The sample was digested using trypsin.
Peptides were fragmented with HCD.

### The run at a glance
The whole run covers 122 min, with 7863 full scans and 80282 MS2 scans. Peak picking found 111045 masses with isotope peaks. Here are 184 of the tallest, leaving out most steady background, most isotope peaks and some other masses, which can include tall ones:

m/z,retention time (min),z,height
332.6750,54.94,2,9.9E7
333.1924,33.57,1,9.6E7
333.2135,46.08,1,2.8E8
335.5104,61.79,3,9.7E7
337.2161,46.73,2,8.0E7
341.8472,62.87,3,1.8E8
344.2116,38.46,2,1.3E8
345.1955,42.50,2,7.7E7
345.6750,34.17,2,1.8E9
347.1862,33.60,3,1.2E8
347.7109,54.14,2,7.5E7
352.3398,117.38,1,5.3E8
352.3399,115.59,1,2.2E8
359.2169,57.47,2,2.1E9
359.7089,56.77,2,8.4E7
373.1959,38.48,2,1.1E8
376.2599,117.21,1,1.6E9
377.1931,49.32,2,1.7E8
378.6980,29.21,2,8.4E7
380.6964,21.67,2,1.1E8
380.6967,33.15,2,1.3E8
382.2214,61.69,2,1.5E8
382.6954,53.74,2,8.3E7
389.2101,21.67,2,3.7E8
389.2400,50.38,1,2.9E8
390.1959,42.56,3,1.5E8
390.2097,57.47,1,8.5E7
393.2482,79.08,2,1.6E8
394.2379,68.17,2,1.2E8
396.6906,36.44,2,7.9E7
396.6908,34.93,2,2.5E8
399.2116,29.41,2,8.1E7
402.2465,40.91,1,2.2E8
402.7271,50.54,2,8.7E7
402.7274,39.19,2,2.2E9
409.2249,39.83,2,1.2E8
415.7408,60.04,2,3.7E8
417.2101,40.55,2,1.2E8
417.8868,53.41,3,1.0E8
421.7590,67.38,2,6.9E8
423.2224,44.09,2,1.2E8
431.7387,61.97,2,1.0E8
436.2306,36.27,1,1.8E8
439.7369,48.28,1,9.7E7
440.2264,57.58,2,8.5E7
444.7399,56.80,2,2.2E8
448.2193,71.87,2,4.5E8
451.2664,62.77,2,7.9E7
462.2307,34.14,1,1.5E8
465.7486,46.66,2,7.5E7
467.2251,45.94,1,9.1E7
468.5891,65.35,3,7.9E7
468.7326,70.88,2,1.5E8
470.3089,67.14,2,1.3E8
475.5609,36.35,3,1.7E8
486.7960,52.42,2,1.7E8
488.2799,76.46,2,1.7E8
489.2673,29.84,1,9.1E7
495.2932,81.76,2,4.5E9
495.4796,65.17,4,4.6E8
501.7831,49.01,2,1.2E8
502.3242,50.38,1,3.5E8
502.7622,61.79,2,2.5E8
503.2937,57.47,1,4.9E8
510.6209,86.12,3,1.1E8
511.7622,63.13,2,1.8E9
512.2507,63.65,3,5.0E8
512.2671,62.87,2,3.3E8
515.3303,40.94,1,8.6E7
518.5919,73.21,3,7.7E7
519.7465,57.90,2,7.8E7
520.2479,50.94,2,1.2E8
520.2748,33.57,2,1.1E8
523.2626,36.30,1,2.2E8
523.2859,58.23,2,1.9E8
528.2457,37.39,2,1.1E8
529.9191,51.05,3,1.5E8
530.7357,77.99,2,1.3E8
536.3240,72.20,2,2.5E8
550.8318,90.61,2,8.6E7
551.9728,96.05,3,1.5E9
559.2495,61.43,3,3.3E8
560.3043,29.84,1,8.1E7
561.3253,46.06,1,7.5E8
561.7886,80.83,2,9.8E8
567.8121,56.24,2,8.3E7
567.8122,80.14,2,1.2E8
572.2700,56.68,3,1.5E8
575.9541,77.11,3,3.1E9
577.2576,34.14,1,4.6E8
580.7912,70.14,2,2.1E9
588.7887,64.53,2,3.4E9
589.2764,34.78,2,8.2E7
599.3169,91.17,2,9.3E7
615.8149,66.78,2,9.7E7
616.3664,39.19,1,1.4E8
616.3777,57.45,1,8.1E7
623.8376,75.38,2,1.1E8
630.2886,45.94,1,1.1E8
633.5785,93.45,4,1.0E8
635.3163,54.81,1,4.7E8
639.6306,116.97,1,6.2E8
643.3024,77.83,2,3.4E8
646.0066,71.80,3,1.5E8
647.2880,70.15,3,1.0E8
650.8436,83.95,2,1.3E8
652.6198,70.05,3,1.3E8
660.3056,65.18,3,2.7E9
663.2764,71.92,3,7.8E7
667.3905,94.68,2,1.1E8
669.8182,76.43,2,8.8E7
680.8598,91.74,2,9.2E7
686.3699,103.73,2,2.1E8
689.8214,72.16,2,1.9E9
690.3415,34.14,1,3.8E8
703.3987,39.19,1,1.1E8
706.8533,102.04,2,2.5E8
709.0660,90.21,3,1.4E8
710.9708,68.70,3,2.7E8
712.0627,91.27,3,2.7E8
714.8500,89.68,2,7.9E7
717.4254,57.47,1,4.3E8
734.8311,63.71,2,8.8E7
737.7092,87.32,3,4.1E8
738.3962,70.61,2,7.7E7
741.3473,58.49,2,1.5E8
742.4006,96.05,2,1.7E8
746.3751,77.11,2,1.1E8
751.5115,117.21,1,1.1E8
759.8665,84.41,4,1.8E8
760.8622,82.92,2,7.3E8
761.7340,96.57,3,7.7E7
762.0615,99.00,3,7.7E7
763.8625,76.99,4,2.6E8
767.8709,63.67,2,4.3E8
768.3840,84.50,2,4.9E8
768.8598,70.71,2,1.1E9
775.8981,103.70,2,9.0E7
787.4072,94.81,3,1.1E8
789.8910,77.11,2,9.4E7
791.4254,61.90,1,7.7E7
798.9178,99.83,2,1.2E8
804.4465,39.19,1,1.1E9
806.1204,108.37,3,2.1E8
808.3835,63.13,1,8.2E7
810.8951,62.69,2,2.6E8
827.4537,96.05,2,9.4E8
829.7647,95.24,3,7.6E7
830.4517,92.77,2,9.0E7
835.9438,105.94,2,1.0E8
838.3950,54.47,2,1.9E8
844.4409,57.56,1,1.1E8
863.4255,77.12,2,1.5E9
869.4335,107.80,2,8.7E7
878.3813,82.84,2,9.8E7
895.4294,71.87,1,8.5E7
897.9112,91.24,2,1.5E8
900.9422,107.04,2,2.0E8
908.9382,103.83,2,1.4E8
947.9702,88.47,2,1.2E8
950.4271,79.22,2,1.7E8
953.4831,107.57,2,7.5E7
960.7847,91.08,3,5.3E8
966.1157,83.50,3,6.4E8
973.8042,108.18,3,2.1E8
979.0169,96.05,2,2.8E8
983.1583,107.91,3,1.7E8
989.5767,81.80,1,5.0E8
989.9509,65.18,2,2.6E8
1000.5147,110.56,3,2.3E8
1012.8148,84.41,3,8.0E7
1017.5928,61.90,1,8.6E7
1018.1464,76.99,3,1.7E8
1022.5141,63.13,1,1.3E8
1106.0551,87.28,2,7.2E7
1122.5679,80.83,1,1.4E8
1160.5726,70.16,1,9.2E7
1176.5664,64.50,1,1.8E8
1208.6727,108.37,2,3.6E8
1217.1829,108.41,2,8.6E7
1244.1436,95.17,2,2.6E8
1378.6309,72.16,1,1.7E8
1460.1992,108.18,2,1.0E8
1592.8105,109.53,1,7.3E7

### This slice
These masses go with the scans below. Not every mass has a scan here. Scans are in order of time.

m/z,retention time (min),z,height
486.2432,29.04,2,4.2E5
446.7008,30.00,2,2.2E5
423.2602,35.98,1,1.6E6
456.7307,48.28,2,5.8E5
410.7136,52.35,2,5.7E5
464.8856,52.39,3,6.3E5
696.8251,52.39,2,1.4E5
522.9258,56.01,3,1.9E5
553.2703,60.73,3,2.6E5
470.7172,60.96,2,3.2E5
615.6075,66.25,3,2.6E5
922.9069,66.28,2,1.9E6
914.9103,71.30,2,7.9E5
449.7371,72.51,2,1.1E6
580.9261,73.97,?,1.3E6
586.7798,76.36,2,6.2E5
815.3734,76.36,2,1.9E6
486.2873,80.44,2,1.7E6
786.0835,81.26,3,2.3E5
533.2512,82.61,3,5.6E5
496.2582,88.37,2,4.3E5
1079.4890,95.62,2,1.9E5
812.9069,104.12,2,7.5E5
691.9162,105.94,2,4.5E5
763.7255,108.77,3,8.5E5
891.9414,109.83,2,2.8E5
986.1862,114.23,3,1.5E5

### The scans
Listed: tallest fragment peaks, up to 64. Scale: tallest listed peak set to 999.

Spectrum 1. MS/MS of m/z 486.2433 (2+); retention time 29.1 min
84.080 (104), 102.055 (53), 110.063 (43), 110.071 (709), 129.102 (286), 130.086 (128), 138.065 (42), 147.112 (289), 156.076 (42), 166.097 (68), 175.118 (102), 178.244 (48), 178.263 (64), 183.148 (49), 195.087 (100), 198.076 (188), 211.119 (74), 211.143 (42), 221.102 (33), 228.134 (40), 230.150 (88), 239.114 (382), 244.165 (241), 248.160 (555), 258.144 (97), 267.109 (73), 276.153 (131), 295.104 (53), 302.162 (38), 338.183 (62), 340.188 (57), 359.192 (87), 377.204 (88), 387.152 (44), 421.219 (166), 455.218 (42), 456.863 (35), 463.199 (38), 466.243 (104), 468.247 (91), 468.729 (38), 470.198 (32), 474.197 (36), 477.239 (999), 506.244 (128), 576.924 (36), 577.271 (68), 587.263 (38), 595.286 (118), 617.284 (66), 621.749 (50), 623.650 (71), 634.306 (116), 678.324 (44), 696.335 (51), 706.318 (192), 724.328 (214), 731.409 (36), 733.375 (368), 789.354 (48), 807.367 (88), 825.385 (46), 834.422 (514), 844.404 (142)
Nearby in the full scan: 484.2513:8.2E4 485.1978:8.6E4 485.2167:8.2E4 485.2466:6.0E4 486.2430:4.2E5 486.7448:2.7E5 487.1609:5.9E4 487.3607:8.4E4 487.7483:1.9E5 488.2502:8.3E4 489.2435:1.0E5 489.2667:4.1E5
Labelled peaks:
  147.112 y1 +K
  248.160 y2 +T
  377.204 y3 +E
  506.244 y4 +E
  634.306 y5 +Q
  733.375 y6 +V
  834.422 y7 +T
  239.114 b2 +HT
  338.183 b3 +V
  466.243 b4 +Q
  595.286 b5 +E
  724.328 b6 +E
  825.385 b7 +T
  129.102 y1-H2O
  130.086 y1-NH3
  230.150 y2-H2O
  359.192 y3-H2O
  617.284 y5-NH3
  221.102 b2-H2O
  577.271 b5-H2O
  706.318 b6-H2O
  807.367 b7-H2O
  211.119 a2
  696.335 a6
  477.239 p-H2O^2+
  228.134 int. VQ
  387.152 int. QEE
  84.080 imm(K-NH3)
  102.055 imm(E)
  110.071 imm(H)
Assignment: HTVQEETK
Confidence: 99%

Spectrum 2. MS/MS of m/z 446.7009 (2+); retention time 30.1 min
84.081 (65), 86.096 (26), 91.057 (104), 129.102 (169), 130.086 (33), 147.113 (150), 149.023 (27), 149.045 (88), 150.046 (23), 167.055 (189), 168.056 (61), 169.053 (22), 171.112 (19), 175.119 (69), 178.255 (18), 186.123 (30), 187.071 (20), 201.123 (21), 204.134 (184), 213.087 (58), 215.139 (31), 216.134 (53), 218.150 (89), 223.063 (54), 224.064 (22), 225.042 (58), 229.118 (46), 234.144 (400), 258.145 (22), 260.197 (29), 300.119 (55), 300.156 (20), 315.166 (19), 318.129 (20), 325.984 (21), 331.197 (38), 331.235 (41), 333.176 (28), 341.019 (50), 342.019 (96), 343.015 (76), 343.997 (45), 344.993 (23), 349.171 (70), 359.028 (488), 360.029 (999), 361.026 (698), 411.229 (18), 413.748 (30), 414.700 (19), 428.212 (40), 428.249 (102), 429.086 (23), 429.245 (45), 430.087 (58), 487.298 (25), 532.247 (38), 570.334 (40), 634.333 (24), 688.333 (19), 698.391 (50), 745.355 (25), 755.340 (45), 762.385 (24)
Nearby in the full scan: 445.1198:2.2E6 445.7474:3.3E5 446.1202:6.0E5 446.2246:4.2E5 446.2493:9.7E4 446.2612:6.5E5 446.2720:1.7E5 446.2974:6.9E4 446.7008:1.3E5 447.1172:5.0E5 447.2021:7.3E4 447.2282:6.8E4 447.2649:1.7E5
Labelled peaks:
  175.119 y1 +R
  532.247 y4 +NNE
  688.333 y6 +GV
  745.355 y7 +G
  414.700 p-CH4SO^2+
Assignment: M(ox)GGVNNER
Confidence: 90%

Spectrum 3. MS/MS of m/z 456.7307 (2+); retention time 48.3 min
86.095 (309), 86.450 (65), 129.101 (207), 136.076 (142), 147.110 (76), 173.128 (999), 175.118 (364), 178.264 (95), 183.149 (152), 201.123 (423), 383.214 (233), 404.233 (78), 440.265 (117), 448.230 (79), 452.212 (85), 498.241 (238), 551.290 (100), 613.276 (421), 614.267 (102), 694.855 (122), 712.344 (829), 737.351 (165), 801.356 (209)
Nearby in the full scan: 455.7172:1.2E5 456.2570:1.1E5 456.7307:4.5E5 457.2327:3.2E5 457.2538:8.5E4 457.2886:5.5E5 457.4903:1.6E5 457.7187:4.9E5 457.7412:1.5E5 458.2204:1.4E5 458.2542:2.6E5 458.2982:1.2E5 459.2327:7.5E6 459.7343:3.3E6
Labelled peaks:
  175.118 y1 +R
  383.214 y3 +AH
  498.241 y4 +D
  201.123 b2 +SI
  173.128 a2
  86.095 imm(L/I)
Assignment: SIVDDAHR
Confidence: 99%

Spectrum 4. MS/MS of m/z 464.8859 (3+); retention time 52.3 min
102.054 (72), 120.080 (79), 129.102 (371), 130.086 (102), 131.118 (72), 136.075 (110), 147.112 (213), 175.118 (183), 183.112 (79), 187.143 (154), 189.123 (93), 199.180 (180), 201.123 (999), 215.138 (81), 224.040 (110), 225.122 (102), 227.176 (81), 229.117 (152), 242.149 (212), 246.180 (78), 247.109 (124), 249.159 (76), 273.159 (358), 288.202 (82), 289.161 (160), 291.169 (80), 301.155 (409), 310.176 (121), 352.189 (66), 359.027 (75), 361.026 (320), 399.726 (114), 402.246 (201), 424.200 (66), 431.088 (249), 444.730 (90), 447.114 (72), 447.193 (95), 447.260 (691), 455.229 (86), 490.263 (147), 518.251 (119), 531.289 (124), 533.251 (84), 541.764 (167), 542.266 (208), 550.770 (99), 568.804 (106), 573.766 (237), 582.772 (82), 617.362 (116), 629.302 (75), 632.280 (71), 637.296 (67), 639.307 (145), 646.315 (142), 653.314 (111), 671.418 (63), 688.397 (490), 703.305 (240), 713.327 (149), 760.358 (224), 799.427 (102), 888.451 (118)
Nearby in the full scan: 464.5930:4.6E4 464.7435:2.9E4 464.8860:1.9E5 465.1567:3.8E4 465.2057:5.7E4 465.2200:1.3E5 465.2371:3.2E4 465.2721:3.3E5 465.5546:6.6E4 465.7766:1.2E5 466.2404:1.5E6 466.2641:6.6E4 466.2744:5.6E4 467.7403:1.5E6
Labelled peaks:
  175.118 y1 +R
  289.161 y2 +N
  402.246 y3 +L
  531.289 y4 +E
  646.315 y5 +D
  760.358 y6 +N
  888.451 y7 +K
  444.730 y7^2+
  518.251 y8^2+ +M(ox)
  582.772 y9^2+ +E
  639.307 y10^2+ +L
  229.117 b2 +DL
  550.770 y9-CH4SO^2+
  573.766 y9-H2O^2+
  201.123 a2
  102.054 imm(E)
Assignment: DLEM(ox)KNDELNR
Confidence: 99%

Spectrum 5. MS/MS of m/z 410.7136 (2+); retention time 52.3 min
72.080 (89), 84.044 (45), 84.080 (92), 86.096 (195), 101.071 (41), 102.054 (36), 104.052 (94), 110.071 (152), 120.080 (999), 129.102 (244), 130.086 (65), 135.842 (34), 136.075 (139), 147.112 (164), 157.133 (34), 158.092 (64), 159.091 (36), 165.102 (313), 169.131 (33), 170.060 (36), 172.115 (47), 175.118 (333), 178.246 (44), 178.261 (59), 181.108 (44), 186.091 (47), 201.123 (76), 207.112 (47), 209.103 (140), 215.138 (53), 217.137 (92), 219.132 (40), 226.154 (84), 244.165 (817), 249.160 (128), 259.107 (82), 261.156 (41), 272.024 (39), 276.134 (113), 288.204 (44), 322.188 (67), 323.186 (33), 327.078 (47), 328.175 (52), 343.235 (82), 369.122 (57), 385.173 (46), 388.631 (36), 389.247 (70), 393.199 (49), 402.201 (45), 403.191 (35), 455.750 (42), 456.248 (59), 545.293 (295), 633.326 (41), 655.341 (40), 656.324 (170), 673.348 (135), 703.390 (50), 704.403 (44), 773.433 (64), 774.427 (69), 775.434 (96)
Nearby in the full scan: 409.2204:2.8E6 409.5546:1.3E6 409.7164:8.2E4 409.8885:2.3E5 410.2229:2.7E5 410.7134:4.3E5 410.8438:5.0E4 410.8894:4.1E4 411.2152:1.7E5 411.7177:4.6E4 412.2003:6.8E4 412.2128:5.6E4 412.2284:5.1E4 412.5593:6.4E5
Labelled peaks:
  147.112 y1 +K
  244.165 y2 +P
  343.235 y3 +V
  545.293 y5 +SD
  673.348 y6 +Q
  276.134 b2 +FQ
  129.102 y1-H2O
  130.086 y1-NH3
  226.154 y2-H2O
  655.341 y6-H2O
  656.324 y6-NH3
  328.175 y6-H2O^2+
  259.107 b2-NH3
  402.201 p-NH3^2+
  72.080 imm(V)
  84.044 imm(Q-NH3)
  84.080 imm(K-NH3)
  101.071 imm(Q)
  120.080 imm(F)
Assignment: FQSDVPK
Confidence: 98%

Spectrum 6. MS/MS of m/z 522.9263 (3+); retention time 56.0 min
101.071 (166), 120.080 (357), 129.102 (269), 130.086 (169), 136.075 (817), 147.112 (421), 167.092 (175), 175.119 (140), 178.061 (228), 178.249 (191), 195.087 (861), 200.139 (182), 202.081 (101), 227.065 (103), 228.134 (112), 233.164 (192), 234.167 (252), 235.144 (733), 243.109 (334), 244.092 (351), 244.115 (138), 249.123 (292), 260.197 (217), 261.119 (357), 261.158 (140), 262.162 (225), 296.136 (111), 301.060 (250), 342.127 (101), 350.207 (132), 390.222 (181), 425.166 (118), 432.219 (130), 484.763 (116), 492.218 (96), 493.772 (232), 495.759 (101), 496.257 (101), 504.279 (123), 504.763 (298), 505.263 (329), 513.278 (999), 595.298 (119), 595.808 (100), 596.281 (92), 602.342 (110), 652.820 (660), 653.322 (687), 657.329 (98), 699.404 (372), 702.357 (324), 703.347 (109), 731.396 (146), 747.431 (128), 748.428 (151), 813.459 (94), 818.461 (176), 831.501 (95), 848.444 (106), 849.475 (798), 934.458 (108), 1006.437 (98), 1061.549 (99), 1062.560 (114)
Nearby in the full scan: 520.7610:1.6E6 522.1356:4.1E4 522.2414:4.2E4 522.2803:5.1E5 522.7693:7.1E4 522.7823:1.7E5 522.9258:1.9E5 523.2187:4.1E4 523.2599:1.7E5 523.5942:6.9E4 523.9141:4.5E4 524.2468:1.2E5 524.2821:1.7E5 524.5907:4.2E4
Labelled peaks:
  147.112 y1 +K
  260.197 y2 +I
  602.342 y5 +VNE
  731.396 y6 +E
  1061.549 y9 +DSK
  595.298 y10^2+ +Q
  652.820 y11^2+ +D
  702.357 y12^2+ +V
  129.102 y1-H2O
  130.086 y1-NH3
  235.144 a2
  101.071 imm(Q)
  136.075 imm(Y)
  653.322 y11^2+ iso1
  1062.560 y9 iso1
Assignment: YVDQDSKEVNEIK
Confidence: 99%

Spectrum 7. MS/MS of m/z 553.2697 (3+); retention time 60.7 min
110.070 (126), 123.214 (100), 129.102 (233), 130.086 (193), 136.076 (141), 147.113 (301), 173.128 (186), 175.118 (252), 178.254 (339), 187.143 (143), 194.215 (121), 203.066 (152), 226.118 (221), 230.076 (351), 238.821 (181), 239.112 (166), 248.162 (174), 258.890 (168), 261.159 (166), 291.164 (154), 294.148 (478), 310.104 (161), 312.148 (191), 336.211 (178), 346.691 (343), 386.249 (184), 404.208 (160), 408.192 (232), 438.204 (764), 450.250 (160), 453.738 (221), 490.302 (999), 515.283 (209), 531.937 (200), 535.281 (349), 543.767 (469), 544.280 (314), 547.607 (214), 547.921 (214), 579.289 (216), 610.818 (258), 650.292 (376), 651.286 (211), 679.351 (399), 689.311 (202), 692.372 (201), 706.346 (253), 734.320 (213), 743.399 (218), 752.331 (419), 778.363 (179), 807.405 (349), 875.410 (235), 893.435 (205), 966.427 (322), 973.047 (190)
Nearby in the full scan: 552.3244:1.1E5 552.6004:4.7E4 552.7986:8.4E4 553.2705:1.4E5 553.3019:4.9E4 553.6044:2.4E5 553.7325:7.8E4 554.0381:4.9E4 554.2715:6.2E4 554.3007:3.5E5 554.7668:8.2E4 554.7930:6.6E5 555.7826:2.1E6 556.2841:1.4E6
Labelled peaks:
  147.113 y1 +K
  450.250 y3 +M(ox)R
  579.289 y4 +E
  692.372 y5 +L
  346.691 y5^2+
  807.405 y6 +D
  404.208 y6^2+
  453.738 y7^2+ +V
  610.818 y10^2+ +NVT
  679.351 y11^2+ +H
  230.076 b2 +DN
  651.286 b6
  752.331 b7 +T
  966.427 b9 +VD
  129.102 y1-H2O
  130.086 y1-NH3
  386.249 y3-CH4SO
  743.399 y6-CH4SO
  706.346 y12-NH3^2+
  734.320 b7-H2O
  531.937 p-CH4SO^3+
  110.070 imm(H)
Assignment: DNAHNVTVDLEM(ox)RK
Confidence: 99%

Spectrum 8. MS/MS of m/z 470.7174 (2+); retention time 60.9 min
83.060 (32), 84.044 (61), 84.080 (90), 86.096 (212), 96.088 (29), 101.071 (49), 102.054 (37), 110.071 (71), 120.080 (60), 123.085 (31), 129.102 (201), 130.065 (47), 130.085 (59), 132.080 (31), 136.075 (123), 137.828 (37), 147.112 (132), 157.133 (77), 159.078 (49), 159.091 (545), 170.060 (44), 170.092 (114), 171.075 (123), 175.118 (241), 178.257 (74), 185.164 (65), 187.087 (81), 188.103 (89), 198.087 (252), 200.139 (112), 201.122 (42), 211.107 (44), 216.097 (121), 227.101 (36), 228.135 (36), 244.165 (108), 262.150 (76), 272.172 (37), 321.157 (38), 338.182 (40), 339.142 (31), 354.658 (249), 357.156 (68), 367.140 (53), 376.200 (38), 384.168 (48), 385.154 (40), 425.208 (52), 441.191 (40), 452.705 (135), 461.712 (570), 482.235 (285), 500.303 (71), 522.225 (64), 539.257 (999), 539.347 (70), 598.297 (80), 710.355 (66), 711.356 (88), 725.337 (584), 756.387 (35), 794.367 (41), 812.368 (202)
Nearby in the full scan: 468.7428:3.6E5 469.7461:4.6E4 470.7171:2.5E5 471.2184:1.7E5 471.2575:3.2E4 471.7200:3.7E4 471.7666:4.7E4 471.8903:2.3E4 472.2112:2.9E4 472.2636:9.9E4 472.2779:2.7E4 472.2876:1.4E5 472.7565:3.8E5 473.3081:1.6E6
Labelled peaks:
  175.118 y1 +R
  338.182 y2 +Y
  482.235 y4 +GS
  539.257 y5 +G
  725.337 y6 +W
  812.368 y7 +S
  216.097 b2 +QS
  321.157 y2-NH3
  522.225 y5-NH3
  354.658 y6-NH3^2+
  198.087 b2-H2O
  384.168 b3-H2O
  385.154 b3-NH3
  441.191 b4-H2O
  101.071 a1
  188.103 a2
  461.712 p-H2O^2+
  84.044 imm(Q-NH3)
  136.075 imm(Y)
  159.091 imm(W)
Assignment: QSWGGSYR
Confidence: 99%

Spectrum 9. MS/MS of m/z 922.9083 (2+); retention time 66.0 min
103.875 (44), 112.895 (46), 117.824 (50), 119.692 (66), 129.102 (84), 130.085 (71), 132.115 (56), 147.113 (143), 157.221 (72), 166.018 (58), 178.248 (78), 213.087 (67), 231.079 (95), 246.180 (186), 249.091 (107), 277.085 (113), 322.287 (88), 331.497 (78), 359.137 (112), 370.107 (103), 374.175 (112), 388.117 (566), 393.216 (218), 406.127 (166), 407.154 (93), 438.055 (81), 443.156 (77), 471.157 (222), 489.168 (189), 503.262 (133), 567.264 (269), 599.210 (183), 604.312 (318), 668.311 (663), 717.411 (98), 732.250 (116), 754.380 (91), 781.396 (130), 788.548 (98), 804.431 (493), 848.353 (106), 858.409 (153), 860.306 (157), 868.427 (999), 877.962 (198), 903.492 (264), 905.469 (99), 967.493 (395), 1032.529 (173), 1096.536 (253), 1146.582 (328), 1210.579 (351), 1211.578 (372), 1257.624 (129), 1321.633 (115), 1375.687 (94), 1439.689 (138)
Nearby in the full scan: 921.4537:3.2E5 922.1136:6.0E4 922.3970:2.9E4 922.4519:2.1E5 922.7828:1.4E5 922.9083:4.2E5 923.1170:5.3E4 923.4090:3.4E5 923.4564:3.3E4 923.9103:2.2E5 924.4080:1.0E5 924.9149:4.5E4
Labelled peaks:
  147.113 y1 +K
  246.180 y2 +V
  393.216 y3 +M[+15.9949]
  567.264 y4 +C[+71.0371]
  668.311 y5 +T
  781.396 y6 +I
  868.427 y7 +S
  967.493 y8 +V
  1096.536 y9 +E
  1210.579 y10 +N
  1439.689 y12 +TQ
  406.127 b3 +EEM[+15.9949]
  129.102 y1-H2O
  130.085 y1-NH3
  503.262 y4-CH4SO
  604.312 y5-CH4SO
  804.431 y7-CH4SO
  903.492 y8-CH4SO
  1146.582 y10-CH4SO
  1375.687 y12-CH4SO
  388.117 b3-H2O
  489.168 b4-H2O
  732.250 b6-NH3
  860.306 b7-H2O
  231.079 int. M[+15.9949]T-H2O
  249.091 int. M[+15.9949]T
  277.085 int. EM[+15.9949]
  1211.578 y10 iso1
Assignment: EEM[+15.9949]TQNEVSITC[+71.0371]M[+15.9949]VK
Confidence: 90%

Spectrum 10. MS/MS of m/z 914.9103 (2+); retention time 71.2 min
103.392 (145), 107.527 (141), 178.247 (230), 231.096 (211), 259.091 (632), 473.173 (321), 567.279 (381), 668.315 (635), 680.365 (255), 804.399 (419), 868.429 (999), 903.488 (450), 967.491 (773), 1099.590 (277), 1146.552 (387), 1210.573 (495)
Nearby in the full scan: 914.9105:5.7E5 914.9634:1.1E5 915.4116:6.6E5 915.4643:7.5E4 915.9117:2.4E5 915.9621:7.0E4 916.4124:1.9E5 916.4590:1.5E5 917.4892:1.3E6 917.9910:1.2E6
Relative to scan 9, the neutral mass is about 16.00 Da lighter. The peaks in common include that scan's y5, y7, y8 and y10.
Labelled peaks:
  668.315 y5
  868.429 y7 +SI
  967.491 y8 +V
  1210.573 y10 +NE
  259.091 b2 +EE
  903.488 y8-CH4SO
  473.173 b4-H2O
  231.096 a2
Assignment: EEMTQNEVSITC[+71.0371]M[+15.9949]VK
Confidence: 90%

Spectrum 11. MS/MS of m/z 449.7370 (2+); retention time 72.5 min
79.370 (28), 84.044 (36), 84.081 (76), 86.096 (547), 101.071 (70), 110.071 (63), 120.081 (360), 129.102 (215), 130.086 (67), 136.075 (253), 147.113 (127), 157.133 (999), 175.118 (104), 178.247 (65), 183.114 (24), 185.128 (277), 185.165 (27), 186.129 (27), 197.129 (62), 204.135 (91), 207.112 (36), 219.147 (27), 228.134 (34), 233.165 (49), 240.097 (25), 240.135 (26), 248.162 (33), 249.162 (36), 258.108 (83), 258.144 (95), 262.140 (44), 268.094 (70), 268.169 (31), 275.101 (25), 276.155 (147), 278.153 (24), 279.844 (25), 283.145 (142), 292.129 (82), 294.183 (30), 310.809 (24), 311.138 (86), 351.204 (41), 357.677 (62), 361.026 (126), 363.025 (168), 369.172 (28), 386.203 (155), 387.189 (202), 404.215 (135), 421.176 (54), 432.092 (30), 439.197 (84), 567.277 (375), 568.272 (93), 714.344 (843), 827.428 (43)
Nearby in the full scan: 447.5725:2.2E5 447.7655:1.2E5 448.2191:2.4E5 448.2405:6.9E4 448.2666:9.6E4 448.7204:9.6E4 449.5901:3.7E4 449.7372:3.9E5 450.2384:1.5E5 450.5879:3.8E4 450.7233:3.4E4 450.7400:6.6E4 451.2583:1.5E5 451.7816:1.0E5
Labelled peaks:
  147.113 y1 +K
  276.155 y2 +E
  404.215 y3 +Q
  567.277 y4 +Y
  714.344 y5 +F
  357.677 y5^2+
  827.428 y6 +L
  185.128 b2 +AL
  129.102 y1-H2O
  130.086 y1-NH3
  258.144 y2-H2O
  386.203 y3-H2O
  387.189 y3-NH3
  157.133 a2
  240.097 int. QE-H2O
  258.108 int. QE
  283.145 int. FY-CO
  292.129 int. YQ
  311.138 int. FY
  439.197 int. FYQ
  84.044 imm(E-H2O)
  84.081 imm(K-NH3)
  86.096 imm(L/I)
  101.071 imm(Q)
  120.081 imm(F)
  136.075 imm(Y)
Assignment: ALFYQEK
Confidence: 99%

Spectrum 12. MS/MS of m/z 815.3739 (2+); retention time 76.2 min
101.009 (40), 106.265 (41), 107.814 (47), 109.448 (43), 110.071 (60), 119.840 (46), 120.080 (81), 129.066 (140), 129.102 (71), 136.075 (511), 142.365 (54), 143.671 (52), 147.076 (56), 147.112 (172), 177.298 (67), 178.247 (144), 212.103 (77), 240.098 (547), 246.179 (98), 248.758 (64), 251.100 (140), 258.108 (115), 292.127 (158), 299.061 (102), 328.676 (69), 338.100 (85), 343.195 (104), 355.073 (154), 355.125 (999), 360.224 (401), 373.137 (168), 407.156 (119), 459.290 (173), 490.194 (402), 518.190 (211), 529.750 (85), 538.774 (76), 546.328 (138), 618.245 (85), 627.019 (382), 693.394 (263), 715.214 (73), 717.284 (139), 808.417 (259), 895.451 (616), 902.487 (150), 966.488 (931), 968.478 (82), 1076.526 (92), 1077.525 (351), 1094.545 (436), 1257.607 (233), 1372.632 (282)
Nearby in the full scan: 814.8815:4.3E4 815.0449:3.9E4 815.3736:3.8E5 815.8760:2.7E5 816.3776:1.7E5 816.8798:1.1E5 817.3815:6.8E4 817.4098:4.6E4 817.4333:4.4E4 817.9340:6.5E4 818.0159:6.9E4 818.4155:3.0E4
Labelled peaks:
  147.112 y1 +K
  246.179 y2 +V
  360.224 y3 +N
  459.290 y4 +V
  546.328 y5 +S
  693.394 y6 +F
  808.417 y7 +D
  895.451 y8 +S
  966.488 y9 +A
  1094.545 y10 +Q
  1257.607 y11 +Y
  1372.632 y12 +D
  258.108 b2 +EQ
  373.137 b3 +D
  129.102 y1-H2O
  343.195 y3-NH3
  1076.526 y10-H2O
  1077.525 y10-NH3
  538.774 y10-H2O^2+
  240.098 b2-H2O
  355.125 b3-H2O
  518.190 b4-H2O
  717.284 b6-H2O
  292.127 int. YQ
  407.156 int. QDY
  120.080 imm(F)
  136.075 imm(Y)
Assignment: EQDYQASDFSVNVK
Confidence: 99%

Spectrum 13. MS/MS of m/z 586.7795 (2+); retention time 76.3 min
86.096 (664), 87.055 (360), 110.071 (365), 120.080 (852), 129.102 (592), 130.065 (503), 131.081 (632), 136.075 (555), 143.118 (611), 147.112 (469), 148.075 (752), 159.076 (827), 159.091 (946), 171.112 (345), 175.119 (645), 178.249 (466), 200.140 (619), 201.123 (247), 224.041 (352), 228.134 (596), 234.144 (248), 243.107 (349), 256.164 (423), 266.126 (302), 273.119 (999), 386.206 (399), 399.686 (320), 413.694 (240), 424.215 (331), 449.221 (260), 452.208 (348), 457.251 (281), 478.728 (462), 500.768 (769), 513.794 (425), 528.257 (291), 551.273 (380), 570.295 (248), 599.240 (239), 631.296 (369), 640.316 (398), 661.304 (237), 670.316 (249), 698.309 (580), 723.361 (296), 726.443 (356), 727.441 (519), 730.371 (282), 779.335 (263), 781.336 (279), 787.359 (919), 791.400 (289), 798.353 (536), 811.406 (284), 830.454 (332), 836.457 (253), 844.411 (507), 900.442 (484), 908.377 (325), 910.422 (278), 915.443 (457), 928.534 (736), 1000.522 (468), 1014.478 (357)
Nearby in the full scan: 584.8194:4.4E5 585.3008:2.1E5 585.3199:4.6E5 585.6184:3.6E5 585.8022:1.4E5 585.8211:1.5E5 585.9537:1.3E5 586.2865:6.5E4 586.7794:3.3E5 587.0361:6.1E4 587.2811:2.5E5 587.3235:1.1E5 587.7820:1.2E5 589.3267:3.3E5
Labelled peaks:
  640.316 y6
  787.359 y7 +M(ox)
  900.442 y8 +L
  1014.478 y9 +N
  159.076 b2 +SA
  273.119 b3 +N
  386.206 b4 +L
  661.304 b7 +M(ox)AG
  798.353 b8 +H
  399.686 b8^2+
  171.112 y2-H2O
  723.361 y7-CH4SO
  781.336 b8-NH3
  131.081 a2
  266.126 int. AGH
  452.208 int. AGHW
  86.096 imm(L/I)
  87.055 imm(N)
  110.071 imm(H)
  159.091 imm(W)
Assignment: SANLM(ox)AGHWVA
Confidence: 99%

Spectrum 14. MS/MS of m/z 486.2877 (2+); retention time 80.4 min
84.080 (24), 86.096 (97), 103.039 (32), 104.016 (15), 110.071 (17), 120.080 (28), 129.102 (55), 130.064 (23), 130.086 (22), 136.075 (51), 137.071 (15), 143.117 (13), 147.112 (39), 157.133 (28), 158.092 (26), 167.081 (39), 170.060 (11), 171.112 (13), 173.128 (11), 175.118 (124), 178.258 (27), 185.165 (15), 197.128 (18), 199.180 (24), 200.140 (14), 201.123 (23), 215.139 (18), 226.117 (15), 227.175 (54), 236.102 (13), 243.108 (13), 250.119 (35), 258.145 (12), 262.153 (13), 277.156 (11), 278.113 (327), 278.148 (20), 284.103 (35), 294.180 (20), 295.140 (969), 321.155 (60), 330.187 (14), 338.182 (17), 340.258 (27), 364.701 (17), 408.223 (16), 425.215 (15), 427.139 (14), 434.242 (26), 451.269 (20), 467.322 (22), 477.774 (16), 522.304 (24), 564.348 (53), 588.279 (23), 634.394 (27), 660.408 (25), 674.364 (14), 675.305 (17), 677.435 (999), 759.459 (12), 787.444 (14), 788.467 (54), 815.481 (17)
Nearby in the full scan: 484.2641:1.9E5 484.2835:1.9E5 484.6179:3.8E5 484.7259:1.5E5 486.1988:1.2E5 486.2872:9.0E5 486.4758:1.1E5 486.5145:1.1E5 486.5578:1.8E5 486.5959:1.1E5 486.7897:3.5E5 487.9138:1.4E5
Labelled peaks:
  175.118 y1 +R
  338.182 y2 +Y
  451.269 y3 +I
  564.348 y4 +L
  677.435 y5 +L
  167.081 b2 +S(-h2o)P
  295.140 b3 +Q
  408.223 b4 +L
  634.394 b6 +LI
  158.092 y1-NH3
  321.155 y2-NH3
  434.242 y3-NH3
  660.408 y5-NH3
  788.467 y6-NH3
  278.113 b3-NH3
  477.774 p-NH3^2+
  199.180 int. LL-CO
  226.117 int. PQ
  227.175 int. LL
  277.156 int. IY
  340.258 int. LLI
  86.096 imm(L/I)
  136.075 imm(Y)
Assignment: S(-h2o)PQLLIYR
Confidence: 85%

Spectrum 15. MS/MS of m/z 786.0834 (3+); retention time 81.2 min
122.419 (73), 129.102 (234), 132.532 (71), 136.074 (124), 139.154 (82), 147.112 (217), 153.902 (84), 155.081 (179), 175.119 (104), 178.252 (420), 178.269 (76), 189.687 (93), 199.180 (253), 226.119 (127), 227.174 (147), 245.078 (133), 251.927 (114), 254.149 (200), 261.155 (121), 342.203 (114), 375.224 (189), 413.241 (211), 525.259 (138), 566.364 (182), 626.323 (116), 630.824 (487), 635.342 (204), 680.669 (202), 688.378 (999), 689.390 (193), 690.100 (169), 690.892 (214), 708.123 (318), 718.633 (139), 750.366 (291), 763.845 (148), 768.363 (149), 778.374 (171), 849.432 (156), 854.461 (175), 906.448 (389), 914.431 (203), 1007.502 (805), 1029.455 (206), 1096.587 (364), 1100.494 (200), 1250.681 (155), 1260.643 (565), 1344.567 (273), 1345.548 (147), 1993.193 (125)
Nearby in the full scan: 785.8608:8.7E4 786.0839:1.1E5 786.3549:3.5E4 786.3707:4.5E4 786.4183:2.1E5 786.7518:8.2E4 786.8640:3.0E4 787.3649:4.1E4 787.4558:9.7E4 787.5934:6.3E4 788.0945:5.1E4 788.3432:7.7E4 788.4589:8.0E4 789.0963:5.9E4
Labelled peaks:
  147.112 y1 +K
  261.155 y2 +N
  635.342 y6
  750.366 y7 +D
  849.432 y8 +V
  906.448 y9 +G
  1007.502 y10 +T
  1260.643 y13 +PGV
  630.824 y13^2+
  566.364 b5
  1096.587 b10
  1250.681 b12 +PG
  129.102 y1-H2O
  226.119 b2-NH3
  254.149 int. PGV
Assignment: NKPLLSINTDPGVTGVDSSSLNK
Confidence: 90%

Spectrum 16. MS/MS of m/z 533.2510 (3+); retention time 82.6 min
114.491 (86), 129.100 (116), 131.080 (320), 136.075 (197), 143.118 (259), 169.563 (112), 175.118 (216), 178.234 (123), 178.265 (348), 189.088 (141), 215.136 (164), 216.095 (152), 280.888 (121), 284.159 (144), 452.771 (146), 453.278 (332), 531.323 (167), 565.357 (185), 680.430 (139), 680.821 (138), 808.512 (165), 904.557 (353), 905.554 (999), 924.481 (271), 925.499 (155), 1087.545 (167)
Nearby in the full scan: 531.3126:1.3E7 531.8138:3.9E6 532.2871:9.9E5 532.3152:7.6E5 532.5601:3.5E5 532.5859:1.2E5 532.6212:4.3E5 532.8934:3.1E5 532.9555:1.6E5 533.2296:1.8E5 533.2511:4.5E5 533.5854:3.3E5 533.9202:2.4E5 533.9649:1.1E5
Labelled peaks: nothing assigned
Assignment: unknown

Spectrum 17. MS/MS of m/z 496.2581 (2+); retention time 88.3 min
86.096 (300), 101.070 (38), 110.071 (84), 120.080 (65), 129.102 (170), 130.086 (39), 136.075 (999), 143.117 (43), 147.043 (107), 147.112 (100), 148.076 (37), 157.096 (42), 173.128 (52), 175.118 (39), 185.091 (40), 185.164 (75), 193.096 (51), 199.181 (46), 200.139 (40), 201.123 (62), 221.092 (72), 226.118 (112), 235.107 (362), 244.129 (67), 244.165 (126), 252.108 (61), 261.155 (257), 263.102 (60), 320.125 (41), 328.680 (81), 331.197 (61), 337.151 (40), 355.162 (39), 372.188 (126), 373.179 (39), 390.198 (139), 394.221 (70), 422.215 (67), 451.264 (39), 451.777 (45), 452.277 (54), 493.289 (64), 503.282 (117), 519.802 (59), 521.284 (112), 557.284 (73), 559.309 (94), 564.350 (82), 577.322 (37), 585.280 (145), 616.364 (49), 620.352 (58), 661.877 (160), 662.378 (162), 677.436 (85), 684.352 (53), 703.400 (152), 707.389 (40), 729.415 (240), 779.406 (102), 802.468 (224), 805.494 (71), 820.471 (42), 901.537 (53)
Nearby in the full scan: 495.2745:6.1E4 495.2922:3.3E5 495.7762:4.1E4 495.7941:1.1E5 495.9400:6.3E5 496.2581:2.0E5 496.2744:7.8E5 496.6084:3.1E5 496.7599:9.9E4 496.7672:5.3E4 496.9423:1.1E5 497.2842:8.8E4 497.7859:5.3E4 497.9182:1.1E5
Labelled peaks:
  147.112 y1 +K
  244.165 y2 +P
  331.197 y3 +S
  559.309 y5 +DL
  729.415 y7 +GI
  263.102 b2 +DF
  320.125 b3 +G
  129.102 y1-H2O
  130.086 y1-NH3
  235.107 a2
  86.096 imm(L/I)
  120.080 imm(F)
Assignment: DFGIDLSPK
Confidence: 99%
Another precursor seems to contribute: SPQLLIYR [z=2] - y1 175.118, b2 185.091, y3 451.264, y4 564.350, y5 677.436, y6 805.494

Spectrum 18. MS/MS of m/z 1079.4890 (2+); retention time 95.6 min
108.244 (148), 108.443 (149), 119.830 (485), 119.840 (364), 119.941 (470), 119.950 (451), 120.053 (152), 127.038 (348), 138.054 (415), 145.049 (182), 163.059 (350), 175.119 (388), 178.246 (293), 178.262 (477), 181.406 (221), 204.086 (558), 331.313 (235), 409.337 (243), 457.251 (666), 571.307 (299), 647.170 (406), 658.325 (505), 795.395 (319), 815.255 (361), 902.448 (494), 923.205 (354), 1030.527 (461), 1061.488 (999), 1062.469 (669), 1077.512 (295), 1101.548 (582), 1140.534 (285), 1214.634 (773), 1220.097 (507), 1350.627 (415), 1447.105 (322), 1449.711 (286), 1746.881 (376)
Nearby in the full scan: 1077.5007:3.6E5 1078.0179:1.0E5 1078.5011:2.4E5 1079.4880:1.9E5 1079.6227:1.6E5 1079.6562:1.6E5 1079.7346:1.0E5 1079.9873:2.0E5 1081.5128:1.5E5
Labelled peaks:
  175.119 y1 +R
  457.251 y4 +PNA
  658.325 y6 +SN
  902.448 y8 +MI
  1101.548 y10 +AQ
  1214.634 y11 +L
Assignment: YSDAM(ox)M(ox)NVLAQMISNPNAR
Confidence: 90%

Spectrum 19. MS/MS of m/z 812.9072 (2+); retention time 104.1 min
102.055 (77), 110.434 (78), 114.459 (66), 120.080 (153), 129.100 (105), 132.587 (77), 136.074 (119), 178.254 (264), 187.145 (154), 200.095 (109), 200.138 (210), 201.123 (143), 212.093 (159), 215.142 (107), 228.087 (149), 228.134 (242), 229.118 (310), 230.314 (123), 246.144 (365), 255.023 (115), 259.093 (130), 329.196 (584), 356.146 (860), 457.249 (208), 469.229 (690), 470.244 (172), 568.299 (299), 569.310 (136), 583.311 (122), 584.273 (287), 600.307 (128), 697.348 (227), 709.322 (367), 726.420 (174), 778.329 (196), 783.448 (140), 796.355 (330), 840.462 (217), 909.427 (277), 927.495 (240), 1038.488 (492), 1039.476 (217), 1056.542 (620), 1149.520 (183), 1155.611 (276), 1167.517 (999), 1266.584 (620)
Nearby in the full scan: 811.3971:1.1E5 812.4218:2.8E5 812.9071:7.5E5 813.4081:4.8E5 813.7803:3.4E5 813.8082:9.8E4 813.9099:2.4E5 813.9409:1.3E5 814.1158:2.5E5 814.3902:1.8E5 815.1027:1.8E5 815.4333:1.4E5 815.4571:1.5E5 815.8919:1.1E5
Labelled peaks:
  246.144 y2 +NI
  709.322 b6
  796.355 b7 +S
  909.427 b8 +L
  1038.488 b9 +E
  1167.517 b10 +E
  584.273 b10^2+
  1266.584 b11 +V
  228.134 y2-H2O
  229.118 y2-NH3
  778.329 b7-H2O
  1149.520 b10-H2O
  102.055 a1
  215.142 a2
Assignment: EIDHDVSLEEVINI
Confidence: 99%

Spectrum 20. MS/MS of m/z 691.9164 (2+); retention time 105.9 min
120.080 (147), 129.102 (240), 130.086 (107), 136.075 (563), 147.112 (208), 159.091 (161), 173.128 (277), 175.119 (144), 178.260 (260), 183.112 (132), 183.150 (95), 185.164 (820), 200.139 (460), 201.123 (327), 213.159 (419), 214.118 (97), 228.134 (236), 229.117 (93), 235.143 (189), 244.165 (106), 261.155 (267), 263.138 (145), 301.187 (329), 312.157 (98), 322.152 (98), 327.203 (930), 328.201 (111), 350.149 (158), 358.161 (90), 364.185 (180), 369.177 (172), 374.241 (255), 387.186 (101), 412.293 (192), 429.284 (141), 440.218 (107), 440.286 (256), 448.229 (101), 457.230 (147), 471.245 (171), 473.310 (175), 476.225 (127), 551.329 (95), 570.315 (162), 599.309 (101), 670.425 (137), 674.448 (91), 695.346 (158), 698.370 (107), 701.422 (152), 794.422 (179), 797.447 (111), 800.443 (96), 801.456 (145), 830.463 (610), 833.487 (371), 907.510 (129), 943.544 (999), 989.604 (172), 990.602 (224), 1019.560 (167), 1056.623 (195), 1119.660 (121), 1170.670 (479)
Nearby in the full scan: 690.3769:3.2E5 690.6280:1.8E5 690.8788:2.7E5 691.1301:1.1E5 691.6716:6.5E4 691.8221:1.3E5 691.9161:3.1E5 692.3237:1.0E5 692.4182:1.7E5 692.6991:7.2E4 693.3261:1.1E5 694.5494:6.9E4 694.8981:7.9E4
Labelled peaks:
  147.112 y1 +K
  261.155 y2 +N
  374.241 y3 +I
  473.310 y4 +V
  701.422 y6 +EV
  830.463 y7 +E
  943.544 y8 +I
  1056.623 y9 +I
  1170.670 y10 +N
  213.159 b2 +LV
  327.203 b3 +N
  440.286 b4 +I
  129.102 y1-H2O
  130.086 y1-NH3
  794.422 b7-NH3
  185.164 a2
  412.293 a4
  200.139 int. NI-CO
  201.123 int. EV-CO
  214.118 int. VN
  228.134 int. NI
  229.117 int. EV
  358.161 int. EEV
  457.230 int. EEVV
  471.245 int. IEEV
Assignment: LVNIIEEVVINK
Confidence: 99%

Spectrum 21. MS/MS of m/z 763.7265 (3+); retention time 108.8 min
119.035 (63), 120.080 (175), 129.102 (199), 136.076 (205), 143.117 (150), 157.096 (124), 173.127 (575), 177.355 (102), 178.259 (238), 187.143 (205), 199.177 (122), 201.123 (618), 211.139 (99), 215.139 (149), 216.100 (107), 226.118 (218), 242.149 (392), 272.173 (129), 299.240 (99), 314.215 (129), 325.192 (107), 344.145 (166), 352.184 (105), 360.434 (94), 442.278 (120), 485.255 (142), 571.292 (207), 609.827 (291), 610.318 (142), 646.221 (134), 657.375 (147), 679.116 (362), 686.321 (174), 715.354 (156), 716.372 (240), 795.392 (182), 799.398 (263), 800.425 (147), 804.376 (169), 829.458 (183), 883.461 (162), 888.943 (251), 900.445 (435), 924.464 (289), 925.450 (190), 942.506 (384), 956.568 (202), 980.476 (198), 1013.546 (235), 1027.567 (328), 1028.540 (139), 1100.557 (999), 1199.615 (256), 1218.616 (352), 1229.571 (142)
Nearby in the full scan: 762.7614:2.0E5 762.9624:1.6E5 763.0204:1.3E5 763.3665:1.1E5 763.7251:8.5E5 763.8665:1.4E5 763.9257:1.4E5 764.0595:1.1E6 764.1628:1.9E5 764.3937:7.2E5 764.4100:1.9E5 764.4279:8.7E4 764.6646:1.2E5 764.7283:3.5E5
Labelled peaks:
  571.292 y5
  686.321 y6 +D
  799.398 y7 +I
  900.445 y8 +T
  1013.546 y9 +I
  1100.557 y10 +S
  1199.615 y11 +V
  888.943 y16^2+
  924.464 y17^2+ +A
  201.123 b2 +SL
  314.215 b3 +L
  129.102 y1-H2O
  173.127 a2
  242.149 int. AAV
  344.145 int. VED
  136.076 imm(Y)
Assignment: SLLQAAVEDYVSITIDHESAK
Confidence: 99%

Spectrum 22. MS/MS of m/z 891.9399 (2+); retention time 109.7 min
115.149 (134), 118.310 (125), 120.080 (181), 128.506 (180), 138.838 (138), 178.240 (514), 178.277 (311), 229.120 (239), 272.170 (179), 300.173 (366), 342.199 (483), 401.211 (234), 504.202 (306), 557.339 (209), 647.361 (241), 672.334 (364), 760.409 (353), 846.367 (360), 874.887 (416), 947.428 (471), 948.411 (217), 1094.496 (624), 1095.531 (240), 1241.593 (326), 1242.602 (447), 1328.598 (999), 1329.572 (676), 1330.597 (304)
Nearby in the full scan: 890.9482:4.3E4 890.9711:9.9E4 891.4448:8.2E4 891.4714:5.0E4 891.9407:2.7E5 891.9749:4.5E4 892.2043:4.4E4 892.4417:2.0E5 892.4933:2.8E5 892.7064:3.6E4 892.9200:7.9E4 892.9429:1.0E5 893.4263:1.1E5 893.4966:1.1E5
Labelled peaks:
  672.334 y6
  947.428 y8 +TC[+71.0371]
  1094.496 y9 +F
  1328.598 y11 +SF
  229.120 b2 +LD
  120.080 imm(F)
Assignment: LDLISFFTC[+71.0371]GPDEVR
Confidence: 90%

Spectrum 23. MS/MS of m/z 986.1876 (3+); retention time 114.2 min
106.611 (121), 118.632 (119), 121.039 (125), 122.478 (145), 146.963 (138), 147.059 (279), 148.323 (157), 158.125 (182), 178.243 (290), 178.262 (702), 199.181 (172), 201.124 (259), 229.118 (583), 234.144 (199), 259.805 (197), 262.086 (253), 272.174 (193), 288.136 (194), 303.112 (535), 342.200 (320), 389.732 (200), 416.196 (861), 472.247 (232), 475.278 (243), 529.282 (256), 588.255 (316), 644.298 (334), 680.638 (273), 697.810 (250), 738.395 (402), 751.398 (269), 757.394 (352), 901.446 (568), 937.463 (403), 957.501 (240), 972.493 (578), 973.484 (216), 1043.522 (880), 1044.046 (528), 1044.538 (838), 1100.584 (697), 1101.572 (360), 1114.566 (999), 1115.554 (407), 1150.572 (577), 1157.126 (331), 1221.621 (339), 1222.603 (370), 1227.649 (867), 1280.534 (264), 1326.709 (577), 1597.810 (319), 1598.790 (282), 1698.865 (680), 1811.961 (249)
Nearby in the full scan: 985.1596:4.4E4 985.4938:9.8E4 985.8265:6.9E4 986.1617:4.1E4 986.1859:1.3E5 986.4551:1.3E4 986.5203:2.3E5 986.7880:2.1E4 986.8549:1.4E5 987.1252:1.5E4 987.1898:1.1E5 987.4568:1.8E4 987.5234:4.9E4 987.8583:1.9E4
Labelled peaks:
  272.174 y2 +PR
  738.395 y6
  901.446 y7 +Y
  972.493 y8 +A
  1043.522 y9 +A
  1114.566 y10 +A
  1227.649 y11 +L
  1326.709 y12 +V
  1597.810 y15 +GDV
  1698.865 y16 +T
  1811.961 y17 +I
  1044.046 y20^2+ +SST
  1100.584 y21^2+ +I
  1157.126 y22^2+ +I
  229.118 b2 +DI
  342.200 b3 +I
  644.298 b5 +C[+71.0371]Q
  757.394 b6 +I
  957.501 b8 +IS
  1044.538 b9 +S
  201.124 a2
  288.136 int. IC[+71.0371]
  303.112 int. C[+71.0371]Q
  416.196 int. IC[+71.0371]Q
  529.282 int. IIC[+71.0371]Q
Assignment: DIIC[+71.0371]QIISSTITGDVVLAAAYSHELPR
Confidence: 90%

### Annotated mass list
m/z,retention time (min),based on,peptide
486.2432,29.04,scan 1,HTVQEETK
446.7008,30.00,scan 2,M(ox)GGVNNER
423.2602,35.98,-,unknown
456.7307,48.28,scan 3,SIVDDAHR
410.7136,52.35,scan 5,FQSDVPK
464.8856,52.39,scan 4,DLEM(ox)KNDELNR
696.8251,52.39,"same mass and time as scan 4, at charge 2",DLEM(ox)KNDELNR
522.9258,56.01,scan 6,YVDQDSKEVNEIK
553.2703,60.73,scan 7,DNAHNVTVDLEM(ox)RK
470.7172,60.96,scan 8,QSWGGSYR
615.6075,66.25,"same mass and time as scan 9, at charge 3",EEM[+15.9949]TQNEVSITC[+71.0371]M[+15.9949]VK
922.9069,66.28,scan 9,EEM[+15.9949]TQNEVSITC[+71.0371]M[+15.9949]VK
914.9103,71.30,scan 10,EEMTQNEVSITC[+71.0371]M[+15.9949]VK
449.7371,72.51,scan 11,ALFYQEK
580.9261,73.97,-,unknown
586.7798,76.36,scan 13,SANLM(ox)AGHWVA
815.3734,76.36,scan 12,EQDYQASDFSVNVK
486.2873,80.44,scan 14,S(-h2o)PQLLIYR
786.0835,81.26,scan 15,NKPLLSINTDPGVTGVDSSSLNK
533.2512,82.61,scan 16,unknown
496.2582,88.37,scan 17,DFGIDLSPK
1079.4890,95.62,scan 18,YSDAM(ox)M(ox)NVLAQMISNPNAR
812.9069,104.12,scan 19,EIDHDVSLEEVINI
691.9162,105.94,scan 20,LVNIIEEVVINK
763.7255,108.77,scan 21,SLLQAAVEDYVSITIDHESAK
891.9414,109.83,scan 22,LDLISFFTC[+71.0371]GPDEVR
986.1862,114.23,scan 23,DIIC[+71.0371]QIISSTITGDVVLAAAYSHELPR